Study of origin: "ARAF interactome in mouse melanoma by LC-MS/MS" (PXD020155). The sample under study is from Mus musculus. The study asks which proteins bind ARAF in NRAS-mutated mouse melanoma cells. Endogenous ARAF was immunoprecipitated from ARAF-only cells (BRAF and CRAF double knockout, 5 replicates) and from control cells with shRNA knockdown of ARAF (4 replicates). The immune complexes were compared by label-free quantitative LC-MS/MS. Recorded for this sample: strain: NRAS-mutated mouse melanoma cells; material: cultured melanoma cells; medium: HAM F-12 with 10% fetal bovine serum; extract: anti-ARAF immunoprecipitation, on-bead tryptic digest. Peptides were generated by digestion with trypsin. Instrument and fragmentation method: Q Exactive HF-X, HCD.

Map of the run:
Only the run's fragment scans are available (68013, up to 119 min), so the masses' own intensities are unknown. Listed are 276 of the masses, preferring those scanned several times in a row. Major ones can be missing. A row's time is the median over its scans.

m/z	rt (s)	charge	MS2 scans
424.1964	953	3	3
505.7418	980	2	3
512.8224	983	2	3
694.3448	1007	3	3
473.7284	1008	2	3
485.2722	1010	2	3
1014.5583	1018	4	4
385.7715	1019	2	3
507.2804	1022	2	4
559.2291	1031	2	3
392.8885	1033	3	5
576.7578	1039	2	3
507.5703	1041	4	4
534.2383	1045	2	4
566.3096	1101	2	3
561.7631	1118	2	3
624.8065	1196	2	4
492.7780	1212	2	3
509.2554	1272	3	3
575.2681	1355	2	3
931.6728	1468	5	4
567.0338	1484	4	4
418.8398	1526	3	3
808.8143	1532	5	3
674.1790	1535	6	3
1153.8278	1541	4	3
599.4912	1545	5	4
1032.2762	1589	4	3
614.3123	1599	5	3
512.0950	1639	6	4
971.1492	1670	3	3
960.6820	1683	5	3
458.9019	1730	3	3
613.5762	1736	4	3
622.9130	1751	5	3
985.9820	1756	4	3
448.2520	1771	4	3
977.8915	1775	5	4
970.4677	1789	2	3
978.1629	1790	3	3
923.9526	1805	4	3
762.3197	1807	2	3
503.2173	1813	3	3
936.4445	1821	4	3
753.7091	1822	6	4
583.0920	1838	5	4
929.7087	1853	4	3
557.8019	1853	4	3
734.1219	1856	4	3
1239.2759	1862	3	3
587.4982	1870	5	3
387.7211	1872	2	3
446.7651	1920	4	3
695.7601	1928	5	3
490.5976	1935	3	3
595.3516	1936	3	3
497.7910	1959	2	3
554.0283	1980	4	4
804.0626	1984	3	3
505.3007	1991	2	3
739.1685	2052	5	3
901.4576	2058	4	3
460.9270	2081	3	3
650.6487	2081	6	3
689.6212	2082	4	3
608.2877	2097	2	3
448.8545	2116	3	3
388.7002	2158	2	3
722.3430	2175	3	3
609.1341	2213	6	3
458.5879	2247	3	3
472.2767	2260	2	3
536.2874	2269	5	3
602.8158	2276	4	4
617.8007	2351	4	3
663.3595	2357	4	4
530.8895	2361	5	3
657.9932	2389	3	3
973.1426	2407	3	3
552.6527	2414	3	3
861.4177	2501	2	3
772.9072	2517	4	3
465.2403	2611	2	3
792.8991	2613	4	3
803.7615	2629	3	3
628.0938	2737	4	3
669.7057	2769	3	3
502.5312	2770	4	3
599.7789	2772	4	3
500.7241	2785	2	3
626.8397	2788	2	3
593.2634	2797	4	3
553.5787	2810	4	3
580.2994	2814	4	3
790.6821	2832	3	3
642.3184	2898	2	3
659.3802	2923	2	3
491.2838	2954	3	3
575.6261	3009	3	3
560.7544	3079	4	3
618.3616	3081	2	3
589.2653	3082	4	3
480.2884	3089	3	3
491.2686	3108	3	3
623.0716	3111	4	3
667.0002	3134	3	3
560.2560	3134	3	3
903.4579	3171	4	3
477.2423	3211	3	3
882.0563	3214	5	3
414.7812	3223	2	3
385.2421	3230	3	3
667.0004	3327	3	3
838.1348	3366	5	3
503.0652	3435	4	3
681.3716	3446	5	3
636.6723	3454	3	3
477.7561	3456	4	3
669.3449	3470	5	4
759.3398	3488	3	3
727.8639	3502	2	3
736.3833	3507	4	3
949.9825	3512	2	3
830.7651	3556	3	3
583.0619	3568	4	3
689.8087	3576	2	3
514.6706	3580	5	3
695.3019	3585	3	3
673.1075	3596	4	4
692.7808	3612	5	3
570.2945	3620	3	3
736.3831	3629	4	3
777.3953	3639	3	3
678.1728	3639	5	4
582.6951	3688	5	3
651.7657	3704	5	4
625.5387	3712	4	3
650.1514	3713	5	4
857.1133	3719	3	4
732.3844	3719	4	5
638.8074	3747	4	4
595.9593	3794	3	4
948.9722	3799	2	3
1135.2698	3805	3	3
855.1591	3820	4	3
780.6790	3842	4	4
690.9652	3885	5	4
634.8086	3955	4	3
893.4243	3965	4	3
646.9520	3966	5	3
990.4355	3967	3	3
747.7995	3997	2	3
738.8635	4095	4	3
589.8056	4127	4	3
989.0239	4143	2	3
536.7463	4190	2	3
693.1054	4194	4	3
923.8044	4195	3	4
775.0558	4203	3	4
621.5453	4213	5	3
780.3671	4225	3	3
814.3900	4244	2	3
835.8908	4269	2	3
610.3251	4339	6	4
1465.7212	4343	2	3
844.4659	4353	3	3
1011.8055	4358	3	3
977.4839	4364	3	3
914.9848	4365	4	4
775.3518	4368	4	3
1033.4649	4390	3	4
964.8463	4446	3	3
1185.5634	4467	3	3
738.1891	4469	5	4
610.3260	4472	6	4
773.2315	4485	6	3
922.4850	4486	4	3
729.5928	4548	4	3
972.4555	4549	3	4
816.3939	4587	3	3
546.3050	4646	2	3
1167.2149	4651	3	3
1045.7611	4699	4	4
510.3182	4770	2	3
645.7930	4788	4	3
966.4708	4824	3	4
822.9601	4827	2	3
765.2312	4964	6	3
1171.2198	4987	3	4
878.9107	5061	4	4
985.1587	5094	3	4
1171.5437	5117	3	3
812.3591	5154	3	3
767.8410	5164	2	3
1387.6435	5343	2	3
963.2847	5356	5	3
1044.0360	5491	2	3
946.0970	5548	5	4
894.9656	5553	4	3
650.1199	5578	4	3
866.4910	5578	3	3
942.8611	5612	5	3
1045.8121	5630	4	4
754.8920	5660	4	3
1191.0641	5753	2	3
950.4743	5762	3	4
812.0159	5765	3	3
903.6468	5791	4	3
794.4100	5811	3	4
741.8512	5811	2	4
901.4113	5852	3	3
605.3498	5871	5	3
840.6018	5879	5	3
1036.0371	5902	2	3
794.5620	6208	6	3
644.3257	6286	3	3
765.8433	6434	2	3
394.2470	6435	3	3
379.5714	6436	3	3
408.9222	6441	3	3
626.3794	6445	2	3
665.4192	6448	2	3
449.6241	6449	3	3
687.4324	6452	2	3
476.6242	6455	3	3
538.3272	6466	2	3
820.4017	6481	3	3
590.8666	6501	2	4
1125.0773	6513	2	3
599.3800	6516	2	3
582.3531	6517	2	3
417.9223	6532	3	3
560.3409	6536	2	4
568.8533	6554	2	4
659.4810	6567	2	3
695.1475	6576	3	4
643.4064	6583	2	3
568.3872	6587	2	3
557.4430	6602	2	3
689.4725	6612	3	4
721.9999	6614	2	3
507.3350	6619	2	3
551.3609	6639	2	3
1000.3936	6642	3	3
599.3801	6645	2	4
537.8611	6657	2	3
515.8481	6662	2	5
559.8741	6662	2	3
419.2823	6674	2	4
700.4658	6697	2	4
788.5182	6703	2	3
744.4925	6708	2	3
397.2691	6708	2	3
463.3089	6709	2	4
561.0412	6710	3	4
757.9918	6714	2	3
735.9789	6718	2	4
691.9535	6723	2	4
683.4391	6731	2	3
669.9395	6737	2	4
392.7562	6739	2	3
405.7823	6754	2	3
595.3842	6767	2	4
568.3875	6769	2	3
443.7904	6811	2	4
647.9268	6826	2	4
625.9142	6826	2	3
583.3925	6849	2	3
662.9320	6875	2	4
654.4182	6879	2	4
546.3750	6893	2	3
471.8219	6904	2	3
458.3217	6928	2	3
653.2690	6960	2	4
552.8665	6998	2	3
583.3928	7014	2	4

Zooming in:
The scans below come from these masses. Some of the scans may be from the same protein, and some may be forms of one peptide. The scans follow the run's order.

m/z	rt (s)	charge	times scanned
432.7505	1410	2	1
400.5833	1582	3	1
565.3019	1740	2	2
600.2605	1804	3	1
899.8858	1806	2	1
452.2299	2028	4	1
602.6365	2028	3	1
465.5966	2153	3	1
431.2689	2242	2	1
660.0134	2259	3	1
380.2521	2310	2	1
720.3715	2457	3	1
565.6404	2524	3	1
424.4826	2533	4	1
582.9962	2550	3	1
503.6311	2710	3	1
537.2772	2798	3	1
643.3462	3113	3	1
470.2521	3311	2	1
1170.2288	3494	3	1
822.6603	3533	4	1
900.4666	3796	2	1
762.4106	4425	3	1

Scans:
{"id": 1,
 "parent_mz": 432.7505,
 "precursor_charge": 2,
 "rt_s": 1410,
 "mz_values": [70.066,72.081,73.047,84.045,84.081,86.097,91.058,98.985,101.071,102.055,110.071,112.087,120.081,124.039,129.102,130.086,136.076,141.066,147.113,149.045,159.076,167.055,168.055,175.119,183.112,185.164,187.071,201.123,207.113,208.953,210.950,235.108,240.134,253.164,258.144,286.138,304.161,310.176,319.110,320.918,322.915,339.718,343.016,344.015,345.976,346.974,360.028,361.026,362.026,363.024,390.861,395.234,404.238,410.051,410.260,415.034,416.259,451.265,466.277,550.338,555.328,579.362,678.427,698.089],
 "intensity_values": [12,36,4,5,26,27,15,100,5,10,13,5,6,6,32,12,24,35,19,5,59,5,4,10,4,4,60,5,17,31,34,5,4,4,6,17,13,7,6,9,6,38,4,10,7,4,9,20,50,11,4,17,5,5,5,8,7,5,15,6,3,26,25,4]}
Shortlist: {"GEVLRYK": "confident, 99%"}
From: E3 ubiquitin-protein ligase BRE1A (Rnf20, Q5DTM8)
Marked peaks:
187.071,b2
159.076,a2
339.718,y5^2+
72.081,V immonium
129.102,y1-H2O
86.097,L/I immonium
84.081,K-NH3 immonium
579.362,y4
678.427,y5
136.076,Y immonium
147.113,y1
286.138,b3
395.234,y6-H2O^2+
466.277,y3
130.086,y1-NH3
102.055,E immonium
310.176,y2
258.144,a3
112.087,R-NH3 immonium
84.045,E-H2O immonium
404.238,y6^2+
555.328,b5

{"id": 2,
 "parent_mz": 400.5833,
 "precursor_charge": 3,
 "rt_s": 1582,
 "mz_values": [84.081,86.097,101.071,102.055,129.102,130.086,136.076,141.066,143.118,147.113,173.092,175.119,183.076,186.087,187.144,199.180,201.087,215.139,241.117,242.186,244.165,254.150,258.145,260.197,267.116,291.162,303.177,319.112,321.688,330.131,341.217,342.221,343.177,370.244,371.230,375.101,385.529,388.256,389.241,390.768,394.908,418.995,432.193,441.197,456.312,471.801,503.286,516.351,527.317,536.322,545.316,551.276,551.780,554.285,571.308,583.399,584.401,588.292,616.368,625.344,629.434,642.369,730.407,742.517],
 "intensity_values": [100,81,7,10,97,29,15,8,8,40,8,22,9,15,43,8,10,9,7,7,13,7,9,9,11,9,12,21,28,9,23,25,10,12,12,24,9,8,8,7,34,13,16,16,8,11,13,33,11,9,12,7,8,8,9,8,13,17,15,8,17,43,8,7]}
Shortlist: {"KEAEIIKQLK": "confident, 99%"}
From: E3 ubiquitin-protein ligase BRE1A (Rnf20, Q5DTM8)
Marked peaks:
84.081,K-NH3 immonium
129.102,y1-H2O
86.097,L/I immonium
147.113,y1
394.908,prec-NH3^3+
516.351,y4
130.086,y1-NH3
629.434,y5
441.197,b4-NH3
370.244,y3-H2O
371.230,y3-NH3
471.801,y8^2+
527.317,b9^2+
102.055,E immonium
258.145,b2
571.308,b5
260.197,y2
330.131,int. EAE
536.322,y9^2+
388.256,y3
554.285,b5-NH3
101.071,Q immonium
742.517,y6
242.186,y2-H2O
241.117,b2-NH3

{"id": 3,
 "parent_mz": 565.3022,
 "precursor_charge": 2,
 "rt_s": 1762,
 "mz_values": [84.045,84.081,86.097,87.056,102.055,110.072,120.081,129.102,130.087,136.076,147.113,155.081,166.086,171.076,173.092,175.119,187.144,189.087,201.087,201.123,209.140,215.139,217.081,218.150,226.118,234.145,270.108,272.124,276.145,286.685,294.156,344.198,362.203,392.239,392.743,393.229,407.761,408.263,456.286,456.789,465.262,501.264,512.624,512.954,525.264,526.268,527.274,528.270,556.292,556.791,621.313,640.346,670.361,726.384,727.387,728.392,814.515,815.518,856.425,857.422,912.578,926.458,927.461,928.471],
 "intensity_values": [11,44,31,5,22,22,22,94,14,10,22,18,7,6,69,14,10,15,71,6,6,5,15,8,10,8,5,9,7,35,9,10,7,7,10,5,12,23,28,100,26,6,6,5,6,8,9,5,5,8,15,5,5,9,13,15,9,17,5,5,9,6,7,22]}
Shortlist: {"AELEDLRQR": "fairly confident, 95%"}
From: E3 ubiquitin-protein ligase BRE1A (Rnf20, Q5DTM8)
Marked peaks:
201.087,b2
173.092,a2
286.685,y4^2+
86.097,L/I immonium
465.262,y7^2+
102.055,E immonium
175.119,y1
84.045,E-H2O immonium
344.198,y5^2+
556.791,prec-NH3^2+
670.361,y5-NH3
556.292,prec-H2O^2+

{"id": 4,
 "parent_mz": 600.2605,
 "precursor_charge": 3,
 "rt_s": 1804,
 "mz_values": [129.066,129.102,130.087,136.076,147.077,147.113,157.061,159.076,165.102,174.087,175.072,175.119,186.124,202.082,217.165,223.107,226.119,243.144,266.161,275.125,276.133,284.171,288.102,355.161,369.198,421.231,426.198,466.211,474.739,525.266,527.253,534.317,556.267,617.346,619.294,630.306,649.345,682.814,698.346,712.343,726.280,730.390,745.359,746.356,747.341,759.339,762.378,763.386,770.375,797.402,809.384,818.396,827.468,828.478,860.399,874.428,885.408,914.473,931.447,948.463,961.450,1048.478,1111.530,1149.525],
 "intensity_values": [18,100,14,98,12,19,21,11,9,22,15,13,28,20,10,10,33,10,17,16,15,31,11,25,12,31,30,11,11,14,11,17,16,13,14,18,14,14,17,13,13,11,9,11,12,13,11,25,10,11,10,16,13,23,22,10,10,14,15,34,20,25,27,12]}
Shortlist: {"SSMEGASTSTTENFGHR": "confident, 99%"}
From: F-box only protein 11 (Fbxo11, Q7TPD1)
Marked peaks:
1048.478,y9
860.399,y7
157.061,b2-H2O
961.450,y8
630.306,y5
175.072,b2
682.814,y13^2+
759.339,y6
175.119,y1
147.077,a2
747.341,y14^2+
369.198,y3
1149.525,y10
288.102,b3-H2O
Probably mixed in: NSSYVHGGVDASGKPQEAVYGQNDIHHK, charge 5, m/z 599.69; its peaks: y1 147.113, b2 202.082, y2 284.171, y3 421.231, y4 534.317, y6 763.386, y8 948.463, y9 1111.530

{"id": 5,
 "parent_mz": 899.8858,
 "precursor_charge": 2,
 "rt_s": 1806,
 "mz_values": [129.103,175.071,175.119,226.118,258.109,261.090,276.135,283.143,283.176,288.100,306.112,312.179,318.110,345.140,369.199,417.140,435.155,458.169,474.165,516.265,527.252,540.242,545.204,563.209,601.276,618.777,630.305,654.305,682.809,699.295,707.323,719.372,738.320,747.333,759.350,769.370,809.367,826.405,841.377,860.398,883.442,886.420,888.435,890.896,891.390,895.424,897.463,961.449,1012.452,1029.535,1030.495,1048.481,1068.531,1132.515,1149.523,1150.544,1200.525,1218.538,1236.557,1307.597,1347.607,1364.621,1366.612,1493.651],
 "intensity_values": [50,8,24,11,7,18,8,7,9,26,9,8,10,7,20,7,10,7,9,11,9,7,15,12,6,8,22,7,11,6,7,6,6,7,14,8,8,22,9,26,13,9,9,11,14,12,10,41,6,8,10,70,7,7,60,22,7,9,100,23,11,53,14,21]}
The same neutral mass as scan 4, in a different charge state and at about the same time. Shared peaks include scan 4's y5, y6, y7, y8, y9, y10, y13^2+ and y14^2+.
Shortlist: {"SSMEGASTSTTENFGHR": "confident, 99%"}
From: F-box only protein 11 (Fbxo11, Q7TPD1)
Marked peaks:
1236.557,y11
1048.481,y9
1149.523,y10
1364.621,y13
961.449,y8
288.100,b3-H2O
860.398,y7
175.119,y1
1307.597,y12
630.305,y5
1493.651,y14
369.199,y3
261.090,int. ME
545.204,b6-H2O
759.350,y6
563.209,b6
1347.607,y13-NH3
890.896,prec-H2O^2+
682.809,y13^2+
516.265,y4
435.155,b4
318.110,int. MEG
1218.538,y11-H2O
306.112,b3
474.165,b5-H2O
312.179,y2
618.777,y11^2+
175.071,b2
258.109,int. EGA
747.333,y14^2+
417.140,b4-H2O
654.305,y12^2+
345.140,int. TEN
1132.515,y10-NH3
738.320,y14-H2O^2+

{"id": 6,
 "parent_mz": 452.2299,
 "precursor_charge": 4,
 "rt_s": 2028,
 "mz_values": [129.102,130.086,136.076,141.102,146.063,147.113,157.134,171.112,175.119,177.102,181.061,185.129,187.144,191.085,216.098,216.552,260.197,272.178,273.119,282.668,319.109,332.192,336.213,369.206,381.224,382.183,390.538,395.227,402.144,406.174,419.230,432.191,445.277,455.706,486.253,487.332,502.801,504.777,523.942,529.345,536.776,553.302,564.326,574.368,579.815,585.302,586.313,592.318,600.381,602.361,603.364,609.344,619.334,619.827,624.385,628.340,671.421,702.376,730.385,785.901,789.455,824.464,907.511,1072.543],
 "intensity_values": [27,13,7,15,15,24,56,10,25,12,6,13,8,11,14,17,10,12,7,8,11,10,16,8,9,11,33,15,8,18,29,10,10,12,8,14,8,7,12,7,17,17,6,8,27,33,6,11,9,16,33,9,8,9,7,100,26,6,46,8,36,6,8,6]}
Shortlist: {"MSQGFPSERDPSALKR": "fairly confident, 90%"}
From: Eukaryotic translation initiation factor 4 gamma 3 (Eif4g3, Q80XI3)
Marked peaks:
628.340,y11^2+
730.385,y13^2+
419.230,y11^3+
579.815,y10^2+
671.421,y6
175.119,y1
336.213,y6^2+
487.332,y4
191.085,a2
619.827,y11-NH3^2+
619.334,y11-H2O^2+
785.901,y14-NH3^2+
574.368,y5
273.119,int. SQG

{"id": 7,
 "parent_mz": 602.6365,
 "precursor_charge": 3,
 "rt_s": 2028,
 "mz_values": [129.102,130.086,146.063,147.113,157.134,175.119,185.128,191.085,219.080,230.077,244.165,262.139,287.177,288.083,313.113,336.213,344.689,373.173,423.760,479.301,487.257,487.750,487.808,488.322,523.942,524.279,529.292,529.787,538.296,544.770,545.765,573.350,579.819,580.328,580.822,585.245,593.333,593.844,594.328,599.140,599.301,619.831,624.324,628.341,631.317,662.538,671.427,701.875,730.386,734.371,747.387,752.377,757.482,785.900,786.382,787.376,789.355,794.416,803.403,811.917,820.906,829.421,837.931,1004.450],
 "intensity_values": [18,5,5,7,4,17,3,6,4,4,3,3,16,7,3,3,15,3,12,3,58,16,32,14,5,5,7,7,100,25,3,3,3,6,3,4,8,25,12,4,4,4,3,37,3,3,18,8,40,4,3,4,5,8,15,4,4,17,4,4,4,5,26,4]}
The same neutral mass as scan 6, at another charge and at about the same time. The peaks in common include that scan's y1, y6, y6^2+, y10^2+, y11^2+ and y13^2+.
Shortlist: {"MSQGFPSERDPSALKR": "confident, 99%"}
From: Eukaryotic translation initiation factor 4 gamma 3 (Eif4g3, Q80XI3)
Marked peaks:
487.257,y13^3+
730.386,y13^2+
628.341,y11^2+
837.931,y15^2+
671.427,y6
175.119,y1
794.416,y14^2+
785.900,y14-NH3^2+
701.875,y12^2+
191.085,a2
829.421,y15-NH3^2+
619.831,y11-NH3^2+
219.080,b2
579.819,y10^2+
336.213,y6^2+

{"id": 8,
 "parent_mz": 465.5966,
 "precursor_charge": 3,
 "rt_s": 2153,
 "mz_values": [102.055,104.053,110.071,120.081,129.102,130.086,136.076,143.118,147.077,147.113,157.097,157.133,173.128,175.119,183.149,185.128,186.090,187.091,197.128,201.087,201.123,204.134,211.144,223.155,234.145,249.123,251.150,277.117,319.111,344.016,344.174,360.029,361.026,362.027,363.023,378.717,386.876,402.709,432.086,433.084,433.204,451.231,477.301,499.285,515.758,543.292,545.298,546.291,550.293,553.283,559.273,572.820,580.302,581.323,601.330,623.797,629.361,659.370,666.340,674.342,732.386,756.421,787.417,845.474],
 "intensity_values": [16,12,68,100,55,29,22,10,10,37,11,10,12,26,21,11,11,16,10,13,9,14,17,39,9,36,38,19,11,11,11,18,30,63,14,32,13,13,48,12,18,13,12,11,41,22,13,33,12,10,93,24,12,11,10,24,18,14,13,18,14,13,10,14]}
Shortlist: {"HLAEVLERVNSK": "confident, 99%"}
From: E3 ubiquitin-protein ligase BRE1A (Rnf20, Q5DTM8)
Marked peaks:
110.071,H immonium
129.102,y1-H2O
223.155,a2
251.150,b2
147.113,y1
130.086,y1-NH3
572.820,y10^2+
629.361,y11^2+
102.055,E immonium
845.474,y7
451.231,b4
550.293,b5
581.323,b10^2+
234.145,y2

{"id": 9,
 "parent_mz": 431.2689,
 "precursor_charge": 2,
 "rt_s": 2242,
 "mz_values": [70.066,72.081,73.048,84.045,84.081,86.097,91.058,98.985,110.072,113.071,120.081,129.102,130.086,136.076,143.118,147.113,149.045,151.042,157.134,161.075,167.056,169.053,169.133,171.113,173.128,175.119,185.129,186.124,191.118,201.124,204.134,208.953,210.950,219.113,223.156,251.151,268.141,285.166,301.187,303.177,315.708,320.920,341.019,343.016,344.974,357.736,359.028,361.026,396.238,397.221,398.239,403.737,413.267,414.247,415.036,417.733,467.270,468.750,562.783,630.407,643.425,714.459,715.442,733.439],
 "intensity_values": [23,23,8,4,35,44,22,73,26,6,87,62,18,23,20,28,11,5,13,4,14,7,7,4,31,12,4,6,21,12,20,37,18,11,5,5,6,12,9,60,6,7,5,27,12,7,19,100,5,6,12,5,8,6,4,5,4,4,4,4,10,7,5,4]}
Shortlist: {"FALRGLGK": "confident, 98%"}
From: Valine--tRNA ligase (Vars1, Q9Z1Q9)
Marked peaks:
120.081,F immonium
129.102,y1-H2O
86.097,L/I immonium
84.081,K-NH3 immonium
147.113,y1
191.118,a2
204.134,y2
130.086,y1-NH3
219.113,b2
643.425,y6
714.459,y7
357.736,y7^2+
186.124,y2-H2O

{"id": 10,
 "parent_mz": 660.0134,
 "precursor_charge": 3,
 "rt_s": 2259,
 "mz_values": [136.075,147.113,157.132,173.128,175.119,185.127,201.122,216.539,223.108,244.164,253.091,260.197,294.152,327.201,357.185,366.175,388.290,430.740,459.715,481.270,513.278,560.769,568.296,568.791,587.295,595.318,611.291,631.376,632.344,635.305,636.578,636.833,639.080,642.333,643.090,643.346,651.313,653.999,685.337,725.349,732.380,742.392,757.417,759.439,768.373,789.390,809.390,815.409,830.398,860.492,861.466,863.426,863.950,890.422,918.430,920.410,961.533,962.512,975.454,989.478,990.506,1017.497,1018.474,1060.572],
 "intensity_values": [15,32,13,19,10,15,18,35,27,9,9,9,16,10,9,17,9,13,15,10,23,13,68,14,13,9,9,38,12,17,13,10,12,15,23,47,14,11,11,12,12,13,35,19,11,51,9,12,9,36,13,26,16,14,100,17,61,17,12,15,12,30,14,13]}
Shortlist: {"LRQDFEEVTTQNEKLK": "confident, 99%"}
From: E3 ubiquitin-protein ligase BRE1A (Rnf20, Q5DTM8)
Marked peaks:
918.430,b7
961.533,y8
789.390,b6
631.376,y5
860.492,y7
147.113,y1
1017.497,b8
513.278,b4
759.439,y6
642.333,b5-H2O
459.715,b7^2+
430.740,y7^2+
653.999,prec-H2O^3+
481.270,y8^2+
388.290,y3
260.197,y2
595.318,y10^2+

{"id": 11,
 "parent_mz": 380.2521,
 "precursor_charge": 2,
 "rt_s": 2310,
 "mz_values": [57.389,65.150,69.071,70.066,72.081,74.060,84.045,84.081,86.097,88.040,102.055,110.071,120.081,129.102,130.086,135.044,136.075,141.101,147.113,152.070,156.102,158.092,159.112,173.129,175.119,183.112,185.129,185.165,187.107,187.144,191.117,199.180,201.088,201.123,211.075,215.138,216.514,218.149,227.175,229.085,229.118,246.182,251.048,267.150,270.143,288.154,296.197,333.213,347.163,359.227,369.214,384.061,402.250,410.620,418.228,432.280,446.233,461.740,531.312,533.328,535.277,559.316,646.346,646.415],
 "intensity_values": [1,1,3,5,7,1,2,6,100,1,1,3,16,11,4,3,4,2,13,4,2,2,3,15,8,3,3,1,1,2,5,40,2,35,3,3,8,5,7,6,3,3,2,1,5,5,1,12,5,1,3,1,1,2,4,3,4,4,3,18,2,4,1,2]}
Shortlist: {"IITVSVK": "confident, 99%"}
From: Eukaryotic translation initiation factor 4 gamma 3 (Eif4g3, Q80XI3)
Marked peaks:
86.097,L/I immonium
199.180,a2
201.123,int. TV
533.328,y5
173.129,int. TV-CO
147.113,y1
333.213,y3
129.102,y1-H2O
72.081,V immonium
227.175,b2
84.081,K-NH3 immonium
270.143,int. TVS-H2O
288.154,int. TVS
130.086,y1-NH3
215.138,int. IT
432.280,y4
246.182,y2
159.112,int. VS-CO
183.112,int. TV-H2O
646.415,y6
187.144,int. IT-CO
74.060,T immonium
187.107,int. VS

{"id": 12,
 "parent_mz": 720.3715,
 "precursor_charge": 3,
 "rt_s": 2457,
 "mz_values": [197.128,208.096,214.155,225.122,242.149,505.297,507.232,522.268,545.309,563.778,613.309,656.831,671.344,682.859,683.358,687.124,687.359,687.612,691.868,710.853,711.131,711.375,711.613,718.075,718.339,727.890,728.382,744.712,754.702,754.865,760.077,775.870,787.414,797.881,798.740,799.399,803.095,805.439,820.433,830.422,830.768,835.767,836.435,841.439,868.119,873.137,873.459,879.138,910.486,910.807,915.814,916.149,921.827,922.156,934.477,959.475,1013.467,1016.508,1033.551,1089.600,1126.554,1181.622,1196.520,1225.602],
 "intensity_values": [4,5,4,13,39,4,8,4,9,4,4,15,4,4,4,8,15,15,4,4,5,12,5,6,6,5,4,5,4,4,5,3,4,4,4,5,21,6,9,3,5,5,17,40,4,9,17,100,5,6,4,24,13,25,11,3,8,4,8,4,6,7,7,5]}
Shortlist: {"KLHDFQDEIVENSVTKEK": "fairly confident, 90%"}
From: E3 ubiquitin-protein ligase BRE1A (Rnf20, Q5DTM8)
Marked peaks:
934.477,y8
1033.551,y9
1013.467,b8
507.232,b8^2+
805.439,y7
1126.554,b9
1225.602,b10
613.309,b10^2+
563.778,b9^2+
505.297,y4
1016.508,y9-NH3
959.475,y16^2+

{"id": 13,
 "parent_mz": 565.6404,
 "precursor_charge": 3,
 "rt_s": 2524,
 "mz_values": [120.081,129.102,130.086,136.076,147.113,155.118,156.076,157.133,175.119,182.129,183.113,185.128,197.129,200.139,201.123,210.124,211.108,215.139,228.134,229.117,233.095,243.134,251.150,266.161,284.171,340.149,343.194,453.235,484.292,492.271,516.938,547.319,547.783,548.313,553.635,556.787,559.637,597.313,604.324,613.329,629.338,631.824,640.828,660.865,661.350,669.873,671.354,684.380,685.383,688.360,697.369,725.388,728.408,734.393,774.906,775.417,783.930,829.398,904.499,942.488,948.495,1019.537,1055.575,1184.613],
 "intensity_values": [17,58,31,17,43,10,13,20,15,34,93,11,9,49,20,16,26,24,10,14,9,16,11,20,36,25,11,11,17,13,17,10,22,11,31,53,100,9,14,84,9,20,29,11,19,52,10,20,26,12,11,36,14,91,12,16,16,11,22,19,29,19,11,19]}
Shortlist: {"QVELIERDEVSLHK": "confident, 99%"}
From: E3 ubiquitin-protein ligase BRE1A (Rnf20, Q5DTM8)
Marked peaks:
559.637,prec-H2O^3+
183.113,int. SL-H2O
734.393,y12^2+
613.329,y10^2+
129.102,y1-H2O
556.787,b9^2+
669.873,y11^2+
200.139,a2
147.113,y1
725.388,y12-H2O^2+
284.171,y2
130.086,y1-NH3
640.828,b11-H2O^2+
211.108,b2-NH3
340.149,b3-NH3
215.139,int. EL-CO
547.783,b9-H2O^2+
201.123,int. SL
266.161,y2-H2O
484.292,y4
775.417,y13-NH3^2+
243.134,int. EL
210.124,b2-H2O
783.930,y13^2+
229.117,int. VE
604.324,y10-H2O^2+
774.906,b13^2+
697.369,b12-H2O^2+
660.865,y11-H2O^2+
251.150,int. LH
453.235,b4-NH3
228.134,b2
597.313,b10-H2O^2+

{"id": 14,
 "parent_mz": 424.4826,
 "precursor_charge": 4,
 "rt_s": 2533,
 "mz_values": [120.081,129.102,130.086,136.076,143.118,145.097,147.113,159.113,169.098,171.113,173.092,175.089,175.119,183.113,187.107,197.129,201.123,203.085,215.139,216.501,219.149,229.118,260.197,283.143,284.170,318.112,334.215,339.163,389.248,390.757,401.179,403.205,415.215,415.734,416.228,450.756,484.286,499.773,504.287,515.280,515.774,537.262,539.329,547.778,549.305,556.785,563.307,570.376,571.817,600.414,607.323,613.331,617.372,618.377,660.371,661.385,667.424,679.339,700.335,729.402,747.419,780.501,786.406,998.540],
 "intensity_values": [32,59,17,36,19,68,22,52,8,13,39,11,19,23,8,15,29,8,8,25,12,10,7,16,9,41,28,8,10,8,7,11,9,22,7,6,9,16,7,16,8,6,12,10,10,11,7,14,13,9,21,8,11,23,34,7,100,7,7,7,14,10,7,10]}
The same neutral mass as scan 13, in a different charge state and at about the same time. The peaks in common include that scan's b9^2+, y1, y2, y4 and y10^2+.
Shortlist: {"QVELIERDEVSLHK": "fairly confident, 90%"}
From: E3 ubiquitin-protein ligase BRE1A (Rnf20, Q5DTM8)
Marked peaks:
129.102,y1-H2O
147.113,y1
130.086,y1-NH3
556.785,b9^2+
547.778,b9-H2O^2+
284.170,y2
484.286,y4
613.331,y10^2+
339.163,b3-H2O

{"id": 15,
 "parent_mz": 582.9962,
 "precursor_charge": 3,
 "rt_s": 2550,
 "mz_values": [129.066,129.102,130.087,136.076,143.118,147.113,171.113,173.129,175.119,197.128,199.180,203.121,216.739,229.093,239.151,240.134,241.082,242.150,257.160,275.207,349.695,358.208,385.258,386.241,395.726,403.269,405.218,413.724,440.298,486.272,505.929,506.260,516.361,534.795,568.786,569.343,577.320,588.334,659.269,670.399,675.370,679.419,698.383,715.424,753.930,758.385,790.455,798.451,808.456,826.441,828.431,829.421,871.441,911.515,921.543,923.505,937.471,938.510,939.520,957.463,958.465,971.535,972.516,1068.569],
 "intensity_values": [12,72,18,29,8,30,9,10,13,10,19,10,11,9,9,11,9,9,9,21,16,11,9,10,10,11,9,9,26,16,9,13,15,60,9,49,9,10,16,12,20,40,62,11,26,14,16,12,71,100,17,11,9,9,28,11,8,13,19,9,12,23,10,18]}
Shortlist: {"IRAVEEQIEYLQKK": "confident, 99%"}
From: E3 ubiquitin-protein ligase BRE1A (Rnf20, Q5DTM8)
Marked peaks:
826.441,b7
129.102,y1-H2O
808.456,y6
698.383,b6
534.795,b9^2+
569.343,b5
679.419,y5
147.113,y1
136.076,Y immonium
921.543,y7
440.298,b4
275.207,y2
939.520,b8
130.087,y1-NH3
1068.569,b9
349.695,b6^2+
790.455,y6-H2O
798.451,a7
403.269,y3
395.726,y6-H2O^2+
386.241,y3-NH3
385.258,y3-H2O
171.113,int. AV
257.160,int. QK
242.150,int. QI
577.320,prec-NH3^3+
413.724,b7^2+
143.118,int. AV-CO

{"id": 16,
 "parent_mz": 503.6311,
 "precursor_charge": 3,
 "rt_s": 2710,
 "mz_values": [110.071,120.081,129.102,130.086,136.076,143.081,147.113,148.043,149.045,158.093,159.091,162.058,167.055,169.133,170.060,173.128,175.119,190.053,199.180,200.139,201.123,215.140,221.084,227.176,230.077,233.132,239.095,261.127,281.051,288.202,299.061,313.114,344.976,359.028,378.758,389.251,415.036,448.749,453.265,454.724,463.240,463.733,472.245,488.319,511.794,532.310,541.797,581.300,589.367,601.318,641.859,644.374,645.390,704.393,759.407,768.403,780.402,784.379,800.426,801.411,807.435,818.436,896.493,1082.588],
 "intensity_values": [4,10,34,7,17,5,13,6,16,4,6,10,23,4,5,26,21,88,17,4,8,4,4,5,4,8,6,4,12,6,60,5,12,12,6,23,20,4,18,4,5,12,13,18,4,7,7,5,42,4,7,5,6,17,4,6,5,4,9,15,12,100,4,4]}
Against scan 11, this peptide measures about 749.38 Da heavier. Recurring here: that scan's b2. Moved by the same mass: scan 11's y1 to 896.493 (y7 here), y3 to 1082.588 (y9 here).
Shortlist: {"IITVSVKEDVHLR": "fairly confident, 90%"}
From: Eukaryotic translation initiation factor 4 gamma 3 (Eif4g3, Q80XI3)
Marked peaks:
175.119,y1
199.180,a2
641.859,y11^2+
541.797,y9^2+
768.403,y6
288.202,y2
227.176,b2
896.493,y7
158.093,y1-NH3
110.071,H immonium
448.749,y7^2+
1082.588,y9

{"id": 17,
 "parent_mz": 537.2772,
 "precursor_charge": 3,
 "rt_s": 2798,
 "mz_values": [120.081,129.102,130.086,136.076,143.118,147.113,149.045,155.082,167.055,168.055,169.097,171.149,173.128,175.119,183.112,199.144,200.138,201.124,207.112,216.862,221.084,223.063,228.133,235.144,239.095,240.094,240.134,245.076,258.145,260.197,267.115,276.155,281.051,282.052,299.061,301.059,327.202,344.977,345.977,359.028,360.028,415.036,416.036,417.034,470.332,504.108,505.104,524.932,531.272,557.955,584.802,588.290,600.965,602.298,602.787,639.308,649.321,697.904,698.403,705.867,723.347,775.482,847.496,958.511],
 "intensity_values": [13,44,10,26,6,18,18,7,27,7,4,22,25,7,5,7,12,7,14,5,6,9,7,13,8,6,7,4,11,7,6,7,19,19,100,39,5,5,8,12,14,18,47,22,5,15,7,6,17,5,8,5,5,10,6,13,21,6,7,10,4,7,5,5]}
Shortlist: {"QAIEDELREHIEK": "fairly confident, 90%"}
From: E3 ubiquitin-protein ligase BRE1A (Rnf20, Q5DTM8)
Marked peaks:
129.102,y1-H2O
649.321,y10^2+
147.113,y1
531.272,prec-H2O^3+
258.145,y2-H2O
130.086,y1-NH3
602.298,b10-H2O^2+
705.867,y11^2+
584.802,y9^2+
276.155,y2
602.787,b10-NH3^2+
723.347,b12-H2O^2+

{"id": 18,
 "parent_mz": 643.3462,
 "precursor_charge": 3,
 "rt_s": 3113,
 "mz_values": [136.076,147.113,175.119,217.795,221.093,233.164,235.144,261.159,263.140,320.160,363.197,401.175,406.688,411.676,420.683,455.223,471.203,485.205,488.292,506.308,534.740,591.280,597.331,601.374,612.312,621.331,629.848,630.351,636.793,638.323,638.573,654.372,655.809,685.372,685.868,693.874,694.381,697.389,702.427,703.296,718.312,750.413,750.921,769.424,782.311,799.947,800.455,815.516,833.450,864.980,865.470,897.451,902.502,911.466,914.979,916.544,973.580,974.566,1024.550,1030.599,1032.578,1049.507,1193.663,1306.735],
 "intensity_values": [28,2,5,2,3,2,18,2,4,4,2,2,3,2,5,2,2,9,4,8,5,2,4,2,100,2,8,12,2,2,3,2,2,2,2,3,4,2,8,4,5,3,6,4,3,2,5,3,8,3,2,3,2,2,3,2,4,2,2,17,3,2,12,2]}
Shortlist: {"VYGAGSSLYGGTITINARK": "confident, 99%"}
From: E3 ubiquitin-protein ligase BRE1A (Rnf20, Q5DTM8)
Marked peaks:
136.076,Y immonium
235.144,a2
1030.599,y10
1193.663,y11
702.427,y6
833.450,y17^2+
488.292,y4
769.424,y15^2+
320.160,b3
973.580,y9
263.140,b2
597.331,y11^2+
815.516,y7
914.979,y18^2+
916.544,y8
601.374,y5
1306.735,y12
697.389,y13^2+
147.113,y1
Probably mixed in: SM[Oxidation]RFEDFLAR, charge 2, m/z 644.31; its peaks: y1 175.119, y4 506.308, y5 621.331, b6 782.311, y7 897.451

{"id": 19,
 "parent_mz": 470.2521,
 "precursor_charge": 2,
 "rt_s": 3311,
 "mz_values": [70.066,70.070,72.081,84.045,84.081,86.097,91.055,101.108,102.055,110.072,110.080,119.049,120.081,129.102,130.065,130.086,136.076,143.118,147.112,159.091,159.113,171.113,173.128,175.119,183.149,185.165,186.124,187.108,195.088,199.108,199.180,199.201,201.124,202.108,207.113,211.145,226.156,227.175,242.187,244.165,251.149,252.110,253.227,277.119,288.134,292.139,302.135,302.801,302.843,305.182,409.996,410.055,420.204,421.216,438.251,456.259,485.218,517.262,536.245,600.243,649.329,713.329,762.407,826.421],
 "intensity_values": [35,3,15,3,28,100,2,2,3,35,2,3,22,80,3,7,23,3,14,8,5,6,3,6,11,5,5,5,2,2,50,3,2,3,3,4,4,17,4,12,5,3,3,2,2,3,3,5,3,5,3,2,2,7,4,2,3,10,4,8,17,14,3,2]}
Shortlist: {"LLLDM[Oxidation]YR": "confident, 98%"}
From: E3 ubiquitin-protein ligase BRE1A (Rnf20, Q5DTM8) (or a close relative)
Marked peaks:
86.097,L/I immonium
199.180,a2
136.076,Y immonium
227.175,b2
649.329,y5-CH4SO
713.329,y5
600.243,y4
421.216,y3-CH4SO
175.119,y1
438.251,prec-CH4SO^2+
536.245,y4-CH4SO
485.218,y3
826.421,y6

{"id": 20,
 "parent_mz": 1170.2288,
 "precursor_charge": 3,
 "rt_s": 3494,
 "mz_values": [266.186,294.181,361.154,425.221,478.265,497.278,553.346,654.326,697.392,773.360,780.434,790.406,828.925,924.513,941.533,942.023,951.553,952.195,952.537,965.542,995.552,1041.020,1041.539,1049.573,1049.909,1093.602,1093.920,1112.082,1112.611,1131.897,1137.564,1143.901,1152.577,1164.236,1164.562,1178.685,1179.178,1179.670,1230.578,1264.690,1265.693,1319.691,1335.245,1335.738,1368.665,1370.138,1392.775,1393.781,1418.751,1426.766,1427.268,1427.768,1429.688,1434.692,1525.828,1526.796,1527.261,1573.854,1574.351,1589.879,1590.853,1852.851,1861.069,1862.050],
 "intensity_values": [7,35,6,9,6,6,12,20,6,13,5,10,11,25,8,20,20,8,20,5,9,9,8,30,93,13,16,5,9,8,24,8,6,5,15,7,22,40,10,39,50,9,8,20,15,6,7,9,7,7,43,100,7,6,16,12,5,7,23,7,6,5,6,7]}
Shortlist: {"KEQAGQMPETAAGEPTPEPPRTSS[Phospho]PTSLPPLAR": "tentative, 45%", "KEQAGQMPETAAGEPTPEPPRTS[Phospho]SPTSLPPLAR": "doubtful, 10%", "another sequence or form": "tentative, 45%"}
Positional isomers that this scan does not fully resolve.
From: Eukaryotic translation initiation factor 4 gamma 3 (Eif4g3, Q80XI3), if the peptide is right
Marked peaks (best match):
1137.564,prec-H3PO4^3+
951.553,y9
1164.562,prec-NH3^3+
1368.665,y26^2+
773.360,b7
553.346,y5
828.925,y15^2+
1230.578,b24-H3PO4^2+
1319.691,y26-H3PO4^2+
1041.020,y19^2+
1429.688,b28-H3PO4^2+
1852.851,b18
1164.236,prec-H2O^3+

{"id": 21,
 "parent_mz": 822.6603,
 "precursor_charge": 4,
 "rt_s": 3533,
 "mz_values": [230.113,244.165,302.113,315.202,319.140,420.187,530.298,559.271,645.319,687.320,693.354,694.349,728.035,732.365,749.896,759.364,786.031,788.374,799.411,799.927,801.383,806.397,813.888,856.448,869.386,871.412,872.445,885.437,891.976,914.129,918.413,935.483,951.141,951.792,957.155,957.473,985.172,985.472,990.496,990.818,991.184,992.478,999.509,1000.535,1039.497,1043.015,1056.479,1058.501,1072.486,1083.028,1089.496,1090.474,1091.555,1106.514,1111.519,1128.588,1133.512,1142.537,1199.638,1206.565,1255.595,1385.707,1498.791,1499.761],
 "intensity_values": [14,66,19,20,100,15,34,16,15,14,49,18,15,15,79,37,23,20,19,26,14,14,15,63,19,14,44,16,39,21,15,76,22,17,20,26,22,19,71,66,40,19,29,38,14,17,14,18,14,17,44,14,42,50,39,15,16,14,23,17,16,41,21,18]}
Shortlist: {"NGFTQSLKDDPSQSANVLGEAQKLNDSQAPK": "leaning, 75%", "another sequence or form": "doubtful, 25%"}
Marked peaks:
319.140,b3
749.896,y14^2+
935.483,y18^2+
990.496,y28^3+
244.165,y2
856.448,y16^2+
1106.514,b10
693.354,y13^2+
1089.496,b10-NH3
872.445,y8
1091.555,y21^2+
1385.707,y13
891.976,y17^2+
1000.535,y9
759.364,y7
530.298,y5
999.509,y19^2+
1199.638,y11
914.129,y26^3+
1498.791,y14
315.202,y3
302.113,b3-NH3
1043.015,y20^2+
1206.565,y23^2+
1083.028,y21-NH3^2+
728.035,y21^3+
420.187,b4
1128.588,y10
645.319,y6
230.113,int. TQ

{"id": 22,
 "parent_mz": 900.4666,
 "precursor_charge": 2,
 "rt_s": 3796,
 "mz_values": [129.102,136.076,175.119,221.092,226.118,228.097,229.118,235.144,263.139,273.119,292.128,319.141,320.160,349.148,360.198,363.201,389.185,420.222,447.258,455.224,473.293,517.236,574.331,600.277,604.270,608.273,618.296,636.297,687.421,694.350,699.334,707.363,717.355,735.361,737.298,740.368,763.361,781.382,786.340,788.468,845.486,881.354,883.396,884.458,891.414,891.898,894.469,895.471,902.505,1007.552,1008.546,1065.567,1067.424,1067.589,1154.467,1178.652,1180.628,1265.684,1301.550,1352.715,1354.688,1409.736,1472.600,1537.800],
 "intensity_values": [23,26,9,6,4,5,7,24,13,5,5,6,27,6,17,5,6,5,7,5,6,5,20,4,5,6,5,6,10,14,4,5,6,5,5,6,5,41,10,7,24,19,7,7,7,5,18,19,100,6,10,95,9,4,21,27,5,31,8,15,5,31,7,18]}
Compared with scan 18, this peptide measures about 128.10 Da lighter. Recurring here: scan 18's b2 and b3. Shifted by that mass: that scan's y4 to 360.198 (y3 here), y6 to 574.331 (y5 here), y7 to 687.421 (y6 here), y9 to 845.486 (y8 here), y10 to 902.505 (y9 here).
Shortlist: {"VYGAGSSLYGGTITINAR": "confident, 99%"}
From: E3 ubiquitin-protein ligase BRE1A (Rnf20, Q5DTM8)
Marked peaks:
902.505,y9
1065.567,y10
1265.684,y12
1409.736,y14
320.160,b3
1178.652,y11
136.076,Y immonium
845.486,y8
235.144,a2
574.331,y5
1537.800,y16
360.198,y3
1352.715,y13
263.139,b2
687.421,y6
175.119,y1
788.468,y7
221.092,int. YG
349.148,int. YGAG
717.355,b8-H2O
517.236,b6-H2O
292.128,int. YGA
273.119,int. GAGS
735.361,b8
604.270,b7-H2O

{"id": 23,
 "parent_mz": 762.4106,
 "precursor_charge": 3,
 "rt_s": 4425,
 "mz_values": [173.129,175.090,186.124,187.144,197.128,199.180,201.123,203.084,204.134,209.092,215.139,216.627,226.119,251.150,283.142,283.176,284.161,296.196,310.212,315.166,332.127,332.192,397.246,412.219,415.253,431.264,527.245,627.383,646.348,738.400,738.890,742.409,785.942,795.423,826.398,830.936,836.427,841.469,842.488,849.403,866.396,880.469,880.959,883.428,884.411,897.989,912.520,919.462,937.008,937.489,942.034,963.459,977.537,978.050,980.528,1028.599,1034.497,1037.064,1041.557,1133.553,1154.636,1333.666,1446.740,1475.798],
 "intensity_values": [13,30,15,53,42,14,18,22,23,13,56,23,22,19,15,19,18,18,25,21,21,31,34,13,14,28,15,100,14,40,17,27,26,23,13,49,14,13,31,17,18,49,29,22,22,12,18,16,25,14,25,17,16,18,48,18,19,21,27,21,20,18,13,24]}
Shortlist: {"AMEAAQLADDLKAQLELAQKK": "fairly confident, 90%"}
From: E3 ubiquitin-protein ligase BRE1A (Rnf20, Q5DTM8)
Marked peaks:
842.488,y15^2+
175.090,a2
785.942,y14^2+
942.034,y17^2+
203.084,b2
332.127,b3
1028.599,y9
977.537,y18^2+
415.253,y7^2+
897.989,y16-NH3^2+

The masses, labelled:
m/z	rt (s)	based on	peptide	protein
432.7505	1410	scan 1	GEVLRYK	Rnf20
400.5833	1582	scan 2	KEAEIIKQLK	Rnf20
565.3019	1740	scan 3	AELEDLRQR	Rnf20
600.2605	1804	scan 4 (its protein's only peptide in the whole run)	SSMEGASTSTTENFGHR	Fbxo11 (rests on one peptide)
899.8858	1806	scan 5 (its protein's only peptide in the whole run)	SSMEGASTSTTENFGHR	Fbxo11 (rests on one peptide)
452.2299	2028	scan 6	MSQGFPSERDPSALKR	Eif4g3
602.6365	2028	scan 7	MSQGFPSERDPSALKR	Eif4g3
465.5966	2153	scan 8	HLAEVLERVNSK	Rnf20
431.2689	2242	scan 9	FALRGLGK	Vars1
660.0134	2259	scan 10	LRQDFEEVTTQNEKLK	Rnf20
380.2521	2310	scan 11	IITVSVK	Eif4g3
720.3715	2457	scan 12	KLHDFQDEIVENSVTKEK	Rnf20
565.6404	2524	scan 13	QVELIERDEVSLHK	Rnf20
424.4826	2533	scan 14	QVELIERDEVSLHK	Rnf20
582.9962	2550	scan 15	IRAVEEQIEYLQKK	Rnf20
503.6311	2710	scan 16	IITVSVKEDVHLR	Eif4g3
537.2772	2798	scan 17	QAIEDELREHIEK	Rnf20
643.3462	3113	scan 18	VYGAGSSLYGGTITINARK	Rnf20
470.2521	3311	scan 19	LLLDM[Oxidation]YR	Rnf20 (or a close relative)
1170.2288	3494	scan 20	KEQAGQMPETAAGEPTPEPPRTSS[Phospho]PTSLPPLAR (only a guess)	Eif4g3, if the peptide is right
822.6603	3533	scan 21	NGFTQSLKDDPSQSANVLGEAQKLNDSQAPK (uncertain)	-
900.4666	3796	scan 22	VYGAGSSLYGGTITINAR	Rnf20
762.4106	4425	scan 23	AMEAAQLADDLKAQLELAQKK	Rnf20

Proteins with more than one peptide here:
- Scans 1, 2, 3, 8, 10, 12, 13, 14, 15, 17, 18, 19, 22 and 23: 13 peptides of E3 ubiquitin-protein ligase BRE1A (Rnf20, Q5DTM8). These scans cover residues 66-78, 291-302, 306-324, 349-364, 419-432, 492-498, 619-628, 643-649, 670-678, 702-715 and 835-872 of its 973 residues. 1 of the peptides could also come from a close relative.
- Scans 6, 7, 11 and 16: 3 peptides of Eukaryotic translation initiation factor 4 gamma 3 (Eif4g3, Q80XI3). These scans cover residues 543-558 and 710-722 of its 1579 residues. Scan 20 may belong here too.